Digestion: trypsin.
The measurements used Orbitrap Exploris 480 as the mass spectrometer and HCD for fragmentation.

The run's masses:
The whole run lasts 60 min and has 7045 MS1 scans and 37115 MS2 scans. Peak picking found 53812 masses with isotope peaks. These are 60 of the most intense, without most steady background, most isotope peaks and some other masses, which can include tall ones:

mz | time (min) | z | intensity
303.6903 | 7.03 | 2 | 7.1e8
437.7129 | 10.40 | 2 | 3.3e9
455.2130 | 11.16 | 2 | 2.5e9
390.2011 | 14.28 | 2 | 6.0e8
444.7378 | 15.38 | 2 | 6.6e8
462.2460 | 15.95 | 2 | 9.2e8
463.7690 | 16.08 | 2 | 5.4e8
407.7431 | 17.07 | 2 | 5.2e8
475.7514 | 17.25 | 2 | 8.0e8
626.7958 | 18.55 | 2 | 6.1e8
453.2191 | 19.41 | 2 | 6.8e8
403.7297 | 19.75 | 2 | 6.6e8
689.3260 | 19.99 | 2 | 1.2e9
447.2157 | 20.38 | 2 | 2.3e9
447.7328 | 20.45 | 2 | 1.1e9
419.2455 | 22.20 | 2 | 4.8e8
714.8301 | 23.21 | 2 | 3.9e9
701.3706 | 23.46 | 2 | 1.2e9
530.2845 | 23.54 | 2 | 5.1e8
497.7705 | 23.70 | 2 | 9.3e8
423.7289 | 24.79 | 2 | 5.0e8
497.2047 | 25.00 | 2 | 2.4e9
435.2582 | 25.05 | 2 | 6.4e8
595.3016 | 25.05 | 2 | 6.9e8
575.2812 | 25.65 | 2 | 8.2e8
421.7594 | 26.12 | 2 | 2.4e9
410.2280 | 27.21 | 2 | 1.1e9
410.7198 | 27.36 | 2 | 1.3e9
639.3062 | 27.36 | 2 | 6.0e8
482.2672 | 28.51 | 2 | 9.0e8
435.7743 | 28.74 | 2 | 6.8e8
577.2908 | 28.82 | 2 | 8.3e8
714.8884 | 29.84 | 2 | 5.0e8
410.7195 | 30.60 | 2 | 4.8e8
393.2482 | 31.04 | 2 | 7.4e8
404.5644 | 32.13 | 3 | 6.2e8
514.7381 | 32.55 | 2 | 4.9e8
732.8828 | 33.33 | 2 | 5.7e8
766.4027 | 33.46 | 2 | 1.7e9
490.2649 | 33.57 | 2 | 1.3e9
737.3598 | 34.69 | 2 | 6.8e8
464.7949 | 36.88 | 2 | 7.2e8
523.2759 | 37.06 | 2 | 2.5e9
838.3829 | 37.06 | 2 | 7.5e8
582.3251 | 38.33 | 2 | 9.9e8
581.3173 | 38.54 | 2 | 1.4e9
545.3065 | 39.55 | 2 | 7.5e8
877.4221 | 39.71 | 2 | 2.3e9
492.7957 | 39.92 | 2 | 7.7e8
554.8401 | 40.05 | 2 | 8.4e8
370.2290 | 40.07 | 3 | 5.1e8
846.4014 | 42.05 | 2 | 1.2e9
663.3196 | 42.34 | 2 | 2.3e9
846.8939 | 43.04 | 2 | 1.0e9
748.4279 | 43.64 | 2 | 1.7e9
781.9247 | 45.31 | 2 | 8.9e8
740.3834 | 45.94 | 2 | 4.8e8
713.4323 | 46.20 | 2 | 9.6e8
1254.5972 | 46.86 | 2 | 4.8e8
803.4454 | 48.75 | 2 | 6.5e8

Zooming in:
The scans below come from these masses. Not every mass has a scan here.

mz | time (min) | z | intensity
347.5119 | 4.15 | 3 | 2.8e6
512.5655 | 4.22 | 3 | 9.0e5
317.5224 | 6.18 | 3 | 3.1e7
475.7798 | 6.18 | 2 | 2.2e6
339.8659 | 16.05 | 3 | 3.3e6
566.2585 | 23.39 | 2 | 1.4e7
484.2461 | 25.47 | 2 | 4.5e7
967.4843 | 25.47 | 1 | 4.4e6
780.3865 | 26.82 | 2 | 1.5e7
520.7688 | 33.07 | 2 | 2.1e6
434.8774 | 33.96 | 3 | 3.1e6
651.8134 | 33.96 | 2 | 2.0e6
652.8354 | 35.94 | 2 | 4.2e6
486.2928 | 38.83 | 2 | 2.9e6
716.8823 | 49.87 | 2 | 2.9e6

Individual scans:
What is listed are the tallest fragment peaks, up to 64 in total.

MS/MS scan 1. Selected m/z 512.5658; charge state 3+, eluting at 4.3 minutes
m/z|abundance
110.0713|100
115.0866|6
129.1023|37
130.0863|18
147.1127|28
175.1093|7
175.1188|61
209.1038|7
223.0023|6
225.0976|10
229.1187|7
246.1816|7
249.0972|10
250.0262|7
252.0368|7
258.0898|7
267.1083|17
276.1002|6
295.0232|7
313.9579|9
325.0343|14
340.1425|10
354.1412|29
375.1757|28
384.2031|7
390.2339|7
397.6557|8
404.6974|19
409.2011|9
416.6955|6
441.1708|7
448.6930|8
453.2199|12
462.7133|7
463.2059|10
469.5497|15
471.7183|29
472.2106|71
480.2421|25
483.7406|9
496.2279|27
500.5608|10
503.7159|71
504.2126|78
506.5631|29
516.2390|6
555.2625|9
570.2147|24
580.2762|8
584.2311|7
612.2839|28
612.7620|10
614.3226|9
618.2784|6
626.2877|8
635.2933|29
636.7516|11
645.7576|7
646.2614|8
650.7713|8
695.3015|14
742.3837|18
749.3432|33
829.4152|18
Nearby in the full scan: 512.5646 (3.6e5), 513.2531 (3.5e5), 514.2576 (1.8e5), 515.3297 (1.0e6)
Assignments: imm(H) = 110.0713 | y1-18 = 129.1023 | b3 = 354.1412 | precursor-18(3+) = 506.5631 | y13(2+) = 635.2933 | y1 = 147.1127 | b5 = 570.2147 | y8 = 742.3837 | y9 = 829.4152 | y1-17 = 130.0863 | b2 = 267.1083 | y14(3+) = 469.5497 | b13-18(2+) = 636.7516 | b2-18 = 249.0972 | y10(2+) = 483.7406 | y6 = 614.3226 | y13-18(2+) = 626.2877 | b7(2+) = 397.6557 | b13(2+) M+1 = 646.2614 | b13(2+) = 645.7576 | internal HSTD = 441.1708 | y2 = 246.1816 | y4 = 390.2339
Best candidate: [Acetyl]-SHSTDHSGASHGSVK, 99%

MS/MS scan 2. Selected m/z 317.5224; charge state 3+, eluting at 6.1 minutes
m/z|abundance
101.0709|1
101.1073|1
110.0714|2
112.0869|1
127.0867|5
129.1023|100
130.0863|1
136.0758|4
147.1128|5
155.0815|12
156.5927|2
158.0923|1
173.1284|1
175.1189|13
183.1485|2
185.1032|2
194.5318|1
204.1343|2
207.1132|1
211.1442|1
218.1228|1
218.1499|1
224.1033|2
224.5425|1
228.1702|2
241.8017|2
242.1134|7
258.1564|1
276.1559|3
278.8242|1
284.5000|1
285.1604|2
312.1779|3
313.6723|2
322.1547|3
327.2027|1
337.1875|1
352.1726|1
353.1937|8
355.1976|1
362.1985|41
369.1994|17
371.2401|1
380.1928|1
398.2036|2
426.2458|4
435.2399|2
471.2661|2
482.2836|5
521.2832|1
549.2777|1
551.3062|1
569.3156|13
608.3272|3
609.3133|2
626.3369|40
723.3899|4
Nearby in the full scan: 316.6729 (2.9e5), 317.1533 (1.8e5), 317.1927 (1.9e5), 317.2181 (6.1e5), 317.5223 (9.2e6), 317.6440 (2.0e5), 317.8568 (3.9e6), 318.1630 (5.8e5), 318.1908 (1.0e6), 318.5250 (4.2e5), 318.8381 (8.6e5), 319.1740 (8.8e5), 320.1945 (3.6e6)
Assignments: y7(2+) = 362.1985 | y6 = 626.3369 | y3 = 369.1994 | y1 = 175.1189 | y5 = 569.3156 | internal PG = 155.0815 | y7-18(2+) = 353.1937 | internal PGS = 242.1134 | y4 = 482.2836 | internal PG-28 = 127.0867 | y8(2+) = 426.2458 | y7 = 723.3899 | y2 = 312.1779 | y5-18(2+) = 276.1559 | y6-18 = 608.3272 | b2 = 228.1702 | y7(3+) = 241.8017 | y6(2+) = 313.6723 | y6-17 = 609.3133 | y3(2+) = 185.1032 | internal PGS-18 = 224.1033 | y2(2+) = 156.5927 | y5(2+) = 285.1604 | imm(H) = 110.0714 | b2-17 = 211.1442 | y8(3+) = 284.5000 | y1-17 = 158.0923 | internal PGSLGH = 549.2777 | y5-18 = 551.3062 | y3-17 = 352.1726 | imm(K) = 101.1073 | internal PGSL = 355.1976 | imm(R-17) = 112.0869
Best candidate: VKPGSLGHR, 99%

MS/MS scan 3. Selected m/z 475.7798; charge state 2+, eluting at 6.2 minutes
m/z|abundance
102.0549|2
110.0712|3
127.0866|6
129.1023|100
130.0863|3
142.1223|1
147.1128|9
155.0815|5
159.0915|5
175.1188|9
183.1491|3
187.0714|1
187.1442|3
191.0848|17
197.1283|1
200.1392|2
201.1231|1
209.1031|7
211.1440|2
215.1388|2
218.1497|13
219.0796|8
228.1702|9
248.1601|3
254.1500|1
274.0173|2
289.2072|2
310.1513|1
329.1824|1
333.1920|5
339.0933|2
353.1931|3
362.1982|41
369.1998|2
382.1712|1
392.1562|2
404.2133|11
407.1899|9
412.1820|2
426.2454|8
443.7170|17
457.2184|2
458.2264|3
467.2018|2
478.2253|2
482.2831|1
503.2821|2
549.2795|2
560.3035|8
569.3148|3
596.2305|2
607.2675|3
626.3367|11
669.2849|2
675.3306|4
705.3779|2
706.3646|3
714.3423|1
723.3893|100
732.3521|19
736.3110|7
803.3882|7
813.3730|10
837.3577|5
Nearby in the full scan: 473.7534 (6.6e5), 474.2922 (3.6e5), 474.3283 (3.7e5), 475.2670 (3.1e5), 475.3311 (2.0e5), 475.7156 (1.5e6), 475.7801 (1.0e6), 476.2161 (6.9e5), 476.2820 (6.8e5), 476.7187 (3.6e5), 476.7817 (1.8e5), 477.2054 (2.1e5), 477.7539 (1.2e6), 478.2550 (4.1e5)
Same neutral mass as scan 2, at another charge and at about the same time. Recurring here: that scan's y1, y3, y4, y5, y6, y7, y7(2+) and y8(2+).
Assignments: y7 = 723.3893 | y7(2+) = 362.1982 | y6 = 626.3367 | y1 = 175.1188 | b2 = 228.1702 | y8(2+) = 426.2454 | imm(H) = 110.0712 | y7-17 = 706.3646 | y5 = 569.3148 | y7-18(2+) = 353.1931 | y3 = 369.1998 | y7-18 = 705.3779 | internal PGSLGH = 549.2795 | b2-17 = 211.1440 | y4 = 482.2831
Best candidate: VKPGSLGHR, 99%
Probably mixed in: M[Oxidation]AGDGVGEAK, charge 2, m/z 475.72; its peaks: y1 = 147.1128 | y2 = 218.1497 | b2 = 219.0796 | y4 = 404.2133 | y5 = 503.2821 | y6 = 560.3035 | y7 = 675.3306 | y8 = 732.3521 | y9 = 803.3882

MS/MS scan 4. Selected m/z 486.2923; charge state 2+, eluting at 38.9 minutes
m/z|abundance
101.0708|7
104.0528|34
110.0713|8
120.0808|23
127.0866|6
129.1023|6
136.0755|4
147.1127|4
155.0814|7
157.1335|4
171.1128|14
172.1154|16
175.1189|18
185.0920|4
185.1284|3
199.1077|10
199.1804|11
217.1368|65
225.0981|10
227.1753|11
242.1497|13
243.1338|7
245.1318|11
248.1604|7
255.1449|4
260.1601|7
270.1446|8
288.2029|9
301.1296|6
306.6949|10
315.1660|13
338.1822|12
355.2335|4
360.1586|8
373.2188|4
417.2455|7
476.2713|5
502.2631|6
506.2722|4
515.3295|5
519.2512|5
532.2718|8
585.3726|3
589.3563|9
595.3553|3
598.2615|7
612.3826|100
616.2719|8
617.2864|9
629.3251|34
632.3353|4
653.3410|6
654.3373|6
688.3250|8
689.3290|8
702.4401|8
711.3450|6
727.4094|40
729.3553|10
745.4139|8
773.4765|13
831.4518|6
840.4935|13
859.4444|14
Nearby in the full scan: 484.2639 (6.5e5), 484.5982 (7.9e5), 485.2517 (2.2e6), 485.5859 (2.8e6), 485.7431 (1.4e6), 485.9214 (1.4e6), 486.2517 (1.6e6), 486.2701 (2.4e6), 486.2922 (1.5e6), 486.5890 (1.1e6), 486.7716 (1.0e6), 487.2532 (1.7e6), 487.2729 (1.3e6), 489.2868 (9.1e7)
Assignments: a2 = 171.1128 | a3 = 242.1497 | y7 = 773.4765 | b2 = 199.1077 | y5 = 589.3563 | b3 = 270.1446 | y6 = 702.4401 | y2 = 248.1604 | y1-18 = 129.1023 | y4 = 476.2713 | y1 = 147.1127
Best candidate: [Delta:H(2)C(2)]-TAAILLDTK, 35%

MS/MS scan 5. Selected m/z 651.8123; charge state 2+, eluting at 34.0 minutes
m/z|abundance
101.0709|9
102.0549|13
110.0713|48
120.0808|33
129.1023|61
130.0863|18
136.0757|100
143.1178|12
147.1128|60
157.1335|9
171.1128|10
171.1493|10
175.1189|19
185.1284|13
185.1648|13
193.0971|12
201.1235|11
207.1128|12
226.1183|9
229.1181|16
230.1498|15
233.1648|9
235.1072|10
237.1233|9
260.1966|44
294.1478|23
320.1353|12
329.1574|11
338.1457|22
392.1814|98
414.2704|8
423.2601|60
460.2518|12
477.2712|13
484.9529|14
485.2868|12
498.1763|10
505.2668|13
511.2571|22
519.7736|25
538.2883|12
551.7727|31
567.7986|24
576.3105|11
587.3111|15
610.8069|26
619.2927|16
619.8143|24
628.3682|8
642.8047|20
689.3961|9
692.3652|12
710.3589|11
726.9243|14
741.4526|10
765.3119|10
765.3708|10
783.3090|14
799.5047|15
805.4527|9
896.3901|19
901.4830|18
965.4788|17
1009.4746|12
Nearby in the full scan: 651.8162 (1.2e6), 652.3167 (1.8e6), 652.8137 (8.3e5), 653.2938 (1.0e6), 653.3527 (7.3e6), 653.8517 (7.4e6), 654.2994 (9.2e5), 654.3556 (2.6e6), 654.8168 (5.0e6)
Assignments: y1-18 = 129.1023 | y1 = 147.1128 | imm(H) = 110.0713 | y9(2+) = 551.7727 | y9-64(2+) = 519.7736 | precursor-64(2+) = 619.8143 | y2 = 294.1478 | b3 = 338.1457 | precursor-18(2+) = 642.8047 | b8 = 896.3901 | y1-17 = 130.0863 | y8-64 = 901.4830 | y8 = 965.4788 | y2-64 = 230.1498 | b7 = 783.3090 | a1 = 102.0549 | y6 = 692.3652 | b9 = 1009.4746 | b3-18 = 320.1353 | b4 = 498.1763 | y7-64 = 741.4526 | y7 = 805.4527 | y6-64 = 628.3682
Best candidate: EAHC[Carbamidomethyl]LGDLLM[Oxidation]K, 99%

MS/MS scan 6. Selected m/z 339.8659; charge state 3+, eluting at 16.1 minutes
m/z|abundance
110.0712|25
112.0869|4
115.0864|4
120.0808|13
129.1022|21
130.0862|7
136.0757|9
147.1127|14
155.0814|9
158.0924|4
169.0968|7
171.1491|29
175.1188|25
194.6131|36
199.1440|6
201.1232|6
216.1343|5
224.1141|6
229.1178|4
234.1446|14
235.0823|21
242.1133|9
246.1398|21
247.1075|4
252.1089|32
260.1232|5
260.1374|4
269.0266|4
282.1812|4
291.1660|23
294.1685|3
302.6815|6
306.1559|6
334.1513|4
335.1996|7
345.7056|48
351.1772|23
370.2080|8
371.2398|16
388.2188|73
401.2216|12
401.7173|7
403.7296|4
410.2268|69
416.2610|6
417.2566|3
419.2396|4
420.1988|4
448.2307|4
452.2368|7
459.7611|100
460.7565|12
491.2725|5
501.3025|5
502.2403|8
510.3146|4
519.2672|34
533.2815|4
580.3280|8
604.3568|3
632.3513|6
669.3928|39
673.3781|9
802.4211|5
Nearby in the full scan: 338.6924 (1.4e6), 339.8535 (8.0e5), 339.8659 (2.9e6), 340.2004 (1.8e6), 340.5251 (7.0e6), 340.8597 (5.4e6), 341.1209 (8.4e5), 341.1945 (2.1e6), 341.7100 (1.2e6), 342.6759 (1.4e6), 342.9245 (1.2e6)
Assignments: y7(2+) = 459.7611 | y6(2+) = 410.2268 | y5(2+) = 345.7056 | a2 = 171.1491 | y1 = 175.1188 | y3 = 371.2398 | y6-18(2+) = 401.2216 | imm(Y) = 136.0757 | y5-17 = 673.3781 | y6-17(2+) = 401.7173 | b2 = 199.1440 | y6-17 = 802.4211 | imm(R-17) = 112.0869 | y4-17 = 510.3146 | y1-17 = 158.0924
Best candidate: VVEYRPVR, 99%
Probably mixed in: VNHPALPGSK, charge 3, m/z 340.53; its peaks: y1 = 147.1127 | y2 = 234.1446 | y3 = 291.1660 | b3 = 351.1772 | y4 = 388.2188 | b4 = 448.2307 | y5 = 501.3025 | b5 = 519.2672 | b6 = 632.3513 | y7 = 669.3928

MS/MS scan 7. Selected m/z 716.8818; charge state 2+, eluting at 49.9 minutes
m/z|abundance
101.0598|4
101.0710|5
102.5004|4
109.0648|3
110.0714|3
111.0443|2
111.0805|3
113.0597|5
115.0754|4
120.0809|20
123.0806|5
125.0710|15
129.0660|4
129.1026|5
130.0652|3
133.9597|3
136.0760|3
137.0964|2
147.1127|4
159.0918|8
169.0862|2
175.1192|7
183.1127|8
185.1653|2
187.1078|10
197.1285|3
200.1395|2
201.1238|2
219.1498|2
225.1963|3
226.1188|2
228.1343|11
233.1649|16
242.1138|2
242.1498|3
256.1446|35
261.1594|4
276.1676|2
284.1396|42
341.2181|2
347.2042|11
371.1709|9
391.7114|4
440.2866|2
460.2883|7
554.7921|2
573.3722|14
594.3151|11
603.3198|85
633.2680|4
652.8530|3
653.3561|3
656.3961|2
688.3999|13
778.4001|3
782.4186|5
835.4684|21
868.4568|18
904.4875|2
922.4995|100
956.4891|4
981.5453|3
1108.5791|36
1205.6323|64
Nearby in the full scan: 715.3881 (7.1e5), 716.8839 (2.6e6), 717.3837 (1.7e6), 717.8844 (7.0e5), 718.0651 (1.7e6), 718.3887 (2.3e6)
Assignments: y8 = 922.4995 | y10(2+) = 603.3198 | y10 = 1205.6323 | internal PW = 284.1396 | y9 = 1108.5791 | internal PW-28 = 256.1446 | y7 = 835.4684 | imm(F) = 120.0809 | y5 = 573.3722 | y6 = 688.3999 | y10-18(2+) = 594.3151 | y3 = 347.2042 | b3 = 228.1343 | internal PWS = 371.1709 | imm(W) = 159.0918 | y1 = 175.1192 | y4 = 460.2883 | a2 = 101.0710 | internal PWSFD = 633.2680 | b2 = 129.0660 | internal VP = 197.1285 | y11(2+) M+1 = 653.3561 | y11(2+) = 652.8530 | a3 = 200.1395 | y8-18 = 904.4875 | y9(2+) = 554.7921 | y2 = 276.1676
Best candidate: GAVPWSFDLIATR, 99%

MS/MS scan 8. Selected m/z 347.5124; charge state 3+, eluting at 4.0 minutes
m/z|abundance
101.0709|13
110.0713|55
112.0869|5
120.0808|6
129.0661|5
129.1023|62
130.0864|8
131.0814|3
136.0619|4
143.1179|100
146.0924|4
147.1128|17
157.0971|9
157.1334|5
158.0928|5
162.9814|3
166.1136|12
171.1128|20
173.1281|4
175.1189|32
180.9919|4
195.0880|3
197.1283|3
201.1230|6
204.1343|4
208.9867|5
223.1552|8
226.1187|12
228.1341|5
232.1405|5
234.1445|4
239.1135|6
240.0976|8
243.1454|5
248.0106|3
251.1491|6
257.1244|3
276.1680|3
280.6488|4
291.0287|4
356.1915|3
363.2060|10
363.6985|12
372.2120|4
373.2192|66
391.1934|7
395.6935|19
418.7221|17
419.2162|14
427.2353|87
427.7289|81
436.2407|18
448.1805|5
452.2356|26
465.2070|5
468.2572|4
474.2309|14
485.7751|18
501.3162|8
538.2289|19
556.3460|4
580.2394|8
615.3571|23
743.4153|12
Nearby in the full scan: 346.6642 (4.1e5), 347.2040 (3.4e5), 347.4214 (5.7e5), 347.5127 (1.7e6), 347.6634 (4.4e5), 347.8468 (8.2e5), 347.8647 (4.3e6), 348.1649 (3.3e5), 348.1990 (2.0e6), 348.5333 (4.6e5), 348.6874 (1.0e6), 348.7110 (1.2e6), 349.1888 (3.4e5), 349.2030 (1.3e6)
Assignments: imm(H) = 110.0713 | y1 = 175.1189 | y7(2+) = 452.2356 | y6(2+) = 395.6935 | y2(2+) = 166.1136 | a2 = 223.1552 | b2 = 251.1491 | imm(R-17) = 112.0869 | y1-17 = 158.0928 | y4(2+) = 280.6488
Best candidate: HLTENDRR, 95%
Probably mixed in: AVQQNKPTR, charge 3, m/z 347.86; its peaks: b2 = 171.1128 | y2 = 276.1680 | y3 = 373.2192 | y4 = 501.3162 | y5 = 615.3571 | y6 = 743.4153

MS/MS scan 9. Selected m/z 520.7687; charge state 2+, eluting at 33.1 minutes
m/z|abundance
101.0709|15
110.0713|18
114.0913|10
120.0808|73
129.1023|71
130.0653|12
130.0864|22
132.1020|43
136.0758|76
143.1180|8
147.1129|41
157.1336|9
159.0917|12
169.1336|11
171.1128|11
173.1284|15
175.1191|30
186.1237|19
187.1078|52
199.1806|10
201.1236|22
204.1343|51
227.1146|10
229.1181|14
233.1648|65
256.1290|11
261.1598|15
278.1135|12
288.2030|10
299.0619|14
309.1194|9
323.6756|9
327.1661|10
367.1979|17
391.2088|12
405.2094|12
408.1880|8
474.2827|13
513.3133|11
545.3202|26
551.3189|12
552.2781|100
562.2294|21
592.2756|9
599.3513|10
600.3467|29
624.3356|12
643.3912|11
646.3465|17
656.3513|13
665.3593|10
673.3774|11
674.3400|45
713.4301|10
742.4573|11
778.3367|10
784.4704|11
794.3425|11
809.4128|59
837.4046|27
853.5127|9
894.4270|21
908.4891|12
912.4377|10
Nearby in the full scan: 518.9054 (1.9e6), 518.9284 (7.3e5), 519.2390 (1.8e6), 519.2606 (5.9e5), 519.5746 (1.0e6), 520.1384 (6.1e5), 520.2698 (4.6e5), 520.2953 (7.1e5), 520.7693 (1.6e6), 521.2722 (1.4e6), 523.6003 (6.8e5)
Assignments: imm(Y) = 136.0758 | imm(F) = 120.0808 | y1-18 = 129.1023 | a6 = 809.4128 | y2-17 = 187.1078 | y2 = 204.1343 | b5 = 674.3400 | y1 = 147.1129 | b6 = 837.4046 | y1-17 = 130.0864 | b7 = 894.4270 | y2-18 = 186.1237 | a5 = 646.3465 | y3 = 367.1979 | b3 = 391.2088 | imm(W) = 159.0917 | b2-17 = 227.1146
Best candidate: SRFPWYGK, 99%

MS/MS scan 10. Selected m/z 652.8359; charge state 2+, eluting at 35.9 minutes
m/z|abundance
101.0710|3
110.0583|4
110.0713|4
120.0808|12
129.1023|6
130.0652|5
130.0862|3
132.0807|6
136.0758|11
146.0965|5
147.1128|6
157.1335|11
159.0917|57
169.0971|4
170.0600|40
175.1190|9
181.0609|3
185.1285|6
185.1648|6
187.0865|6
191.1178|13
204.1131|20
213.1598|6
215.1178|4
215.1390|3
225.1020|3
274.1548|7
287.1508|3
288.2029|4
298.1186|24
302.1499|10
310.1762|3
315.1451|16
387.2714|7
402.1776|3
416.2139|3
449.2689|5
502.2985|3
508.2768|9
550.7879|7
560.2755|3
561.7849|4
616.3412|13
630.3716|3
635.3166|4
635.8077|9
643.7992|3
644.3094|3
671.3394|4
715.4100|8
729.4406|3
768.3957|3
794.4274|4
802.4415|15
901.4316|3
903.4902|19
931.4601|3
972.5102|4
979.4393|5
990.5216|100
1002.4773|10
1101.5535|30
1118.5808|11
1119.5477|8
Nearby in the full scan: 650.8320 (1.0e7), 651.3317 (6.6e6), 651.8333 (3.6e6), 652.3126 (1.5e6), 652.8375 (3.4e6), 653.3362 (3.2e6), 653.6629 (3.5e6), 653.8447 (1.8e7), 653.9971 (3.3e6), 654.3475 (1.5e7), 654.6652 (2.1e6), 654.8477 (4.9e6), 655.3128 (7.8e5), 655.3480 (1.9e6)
Assignments: y9 = 990.5216 | imm(W) = 159.0917 | y10-17 = 1101.5535 | b2-17 = 298.1186 | y8 = 903.4902 | b2 = 315.1451 | y7 = 802.4415 | y5 = 616.3412 | y10 = 1118.5808 | y1 = 175.1190 | y6 = 715.4100 | y3 = 387.2714 | y10-18(2+) = 550.7879 | internal VL-28 = 185.1648 | internal VL = 213.1598 | y9-18 = 972.5102 | y2 = 288.2029 | b3 = 402.1776 | a2 = 287.1508 | imm(Q) = 101.0710 | y4 = 502.2985
Best candidate: WQSTSVNDVLR, 99%

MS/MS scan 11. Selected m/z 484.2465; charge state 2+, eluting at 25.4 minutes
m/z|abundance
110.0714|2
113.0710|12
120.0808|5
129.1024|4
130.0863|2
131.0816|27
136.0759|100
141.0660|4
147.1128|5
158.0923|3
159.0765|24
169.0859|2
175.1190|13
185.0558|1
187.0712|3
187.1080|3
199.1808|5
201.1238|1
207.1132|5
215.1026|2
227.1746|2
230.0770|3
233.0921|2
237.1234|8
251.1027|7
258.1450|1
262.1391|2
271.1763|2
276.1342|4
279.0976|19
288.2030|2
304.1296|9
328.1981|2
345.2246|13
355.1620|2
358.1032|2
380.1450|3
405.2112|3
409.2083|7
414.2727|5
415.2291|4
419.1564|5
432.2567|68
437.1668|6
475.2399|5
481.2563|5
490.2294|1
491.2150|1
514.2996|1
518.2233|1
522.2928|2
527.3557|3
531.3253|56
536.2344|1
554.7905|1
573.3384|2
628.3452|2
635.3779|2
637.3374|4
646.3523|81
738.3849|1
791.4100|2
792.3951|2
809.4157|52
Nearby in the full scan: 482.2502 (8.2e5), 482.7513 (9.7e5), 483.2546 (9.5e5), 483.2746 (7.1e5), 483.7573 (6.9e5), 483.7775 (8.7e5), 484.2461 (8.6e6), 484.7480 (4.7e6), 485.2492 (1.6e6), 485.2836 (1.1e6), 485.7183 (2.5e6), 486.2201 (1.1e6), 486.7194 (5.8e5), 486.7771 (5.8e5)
Assignments: imm(Y) = 136.0759 | y6 = 646.3523 | y4 = 432.2567 | y5 = 531.3253 | y7 = 809.4157 | a2 = 131.0816 | b2 = 159.0765 | internal YD = 279.0976 | y3 = 345.2246 | y1 = 175.1190 | b3-18 = 304.1296 | internal YD-28 = 251.1027 | b4 = 437.1668 | precursor-18(2+) = 475.2399 | b4-18 = 419.1564 | b2-18 = 141.0660 | y4-17 = 415.2291 | internal TYD = 380.1450 | internal VS = 187.1080 | y7(2+) = 405.2112 | y1-17 = 158.0923 | y6-18 = 628.3452 | y7-18 = 791.4100 | y7-17 = 792.3951 | y3-17 = 328.1981 | internal DV = 215.1026 | y2-17 = 271.1763 | y2 = 288.2030 | internal SGL = 258.1450 | b5-18 = 518.2233 | y5-17 = 514.2996 | b5 = 536.2344
Best candidate: GTYDVSGLR, 99%

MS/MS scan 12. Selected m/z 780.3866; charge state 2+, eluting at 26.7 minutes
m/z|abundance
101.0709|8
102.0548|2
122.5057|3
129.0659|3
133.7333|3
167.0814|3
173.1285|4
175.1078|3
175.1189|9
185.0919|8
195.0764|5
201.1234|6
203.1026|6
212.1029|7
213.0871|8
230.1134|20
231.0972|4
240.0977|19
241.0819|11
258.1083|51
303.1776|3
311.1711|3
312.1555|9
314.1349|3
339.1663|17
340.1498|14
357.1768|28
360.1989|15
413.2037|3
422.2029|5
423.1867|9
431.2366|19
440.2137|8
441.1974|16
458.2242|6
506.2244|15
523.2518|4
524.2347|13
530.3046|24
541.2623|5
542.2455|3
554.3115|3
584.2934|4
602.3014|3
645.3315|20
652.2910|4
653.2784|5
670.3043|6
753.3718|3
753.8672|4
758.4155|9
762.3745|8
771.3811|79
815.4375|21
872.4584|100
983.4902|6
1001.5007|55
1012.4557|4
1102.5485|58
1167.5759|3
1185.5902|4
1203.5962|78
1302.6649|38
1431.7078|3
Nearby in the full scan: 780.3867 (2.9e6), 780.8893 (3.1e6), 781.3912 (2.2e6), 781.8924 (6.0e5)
Assignments: y9 = 872.4584 | precursor-18(2+) = 771.3811 | y12 = 1203.5962 | y11 = 1102.5485 | y10 = 1001.5007 | b2 = 258.1083 | y13 = 1302.6649 | b3 = 357.1768 | y5 = 530.3046 | y8 = 815.4375 | y6 = 645.3315 | a2 = 230.1134 | b2-18 = 240.0977 | y4 = 431.2366 | b3-18 = 339.1663 | b4-17 = 441.1974 | y3 = 360.1989 | b3-17 = 340.1498 | b2-17 = 241.0819 | y1 = 175.1189 | y7 = 758.4155 | internal TT-18 = 185.0919 | internal TE-18 = 213.0871 | a1 = 101.0709 | b4-18 = 440.2137 | internal VT = 201.1234 | b6-18 = 670.3043 | b4 = 458.2242 | y10-18 = 983.4902 | internal TT = 203.1026 | b5-18 = 541.2623 | internal TE = 231.0972 | y12-18 = 1185.5902 | internal VT-28 = 173.1285 | b10-18 = 1012.4557 | y12(2+) = 602.3014 | internal AG = 129.0659 | y2 = 303.1776 | y14 = 1431.7078 | b5-17 = 542.2455 | internal TT-28 = 175.1078 | imm(E) = 102.0548
Best candidate: QEVTTEGGLDVAGQR, 99%

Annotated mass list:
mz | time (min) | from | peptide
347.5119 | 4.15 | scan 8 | HLTENDRR
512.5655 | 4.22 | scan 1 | [Acetyl]-SHSTDHSGASHGSVK
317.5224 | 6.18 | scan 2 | VKPGSLGHR
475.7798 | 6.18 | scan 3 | VKPGSLGHR
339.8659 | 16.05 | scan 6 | VVEYRPVR
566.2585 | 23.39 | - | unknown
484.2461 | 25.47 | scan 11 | GTYDVSGLR
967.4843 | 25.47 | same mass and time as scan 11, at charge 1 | GTYDVSGLR
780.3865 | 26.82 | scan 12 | QEVTTEGGLDVAGQR
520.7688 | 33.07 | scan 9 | SRFPWYGK
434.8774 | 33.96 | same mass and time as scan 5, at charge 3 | EAHC[Carbamidomethyl]LGDLLM[Oxidation]K
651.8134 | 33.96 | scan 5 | EAHC[Carbamidomethyl]LGDLLM[Oxidation]K
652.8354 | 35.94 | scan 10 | WQSTSVNDVLR
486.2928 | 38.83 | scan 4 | [Delta:H(2)C(2)]-TAAILLDTK (only a guess)
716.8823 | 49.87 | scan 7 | GAVPWSFDLIATR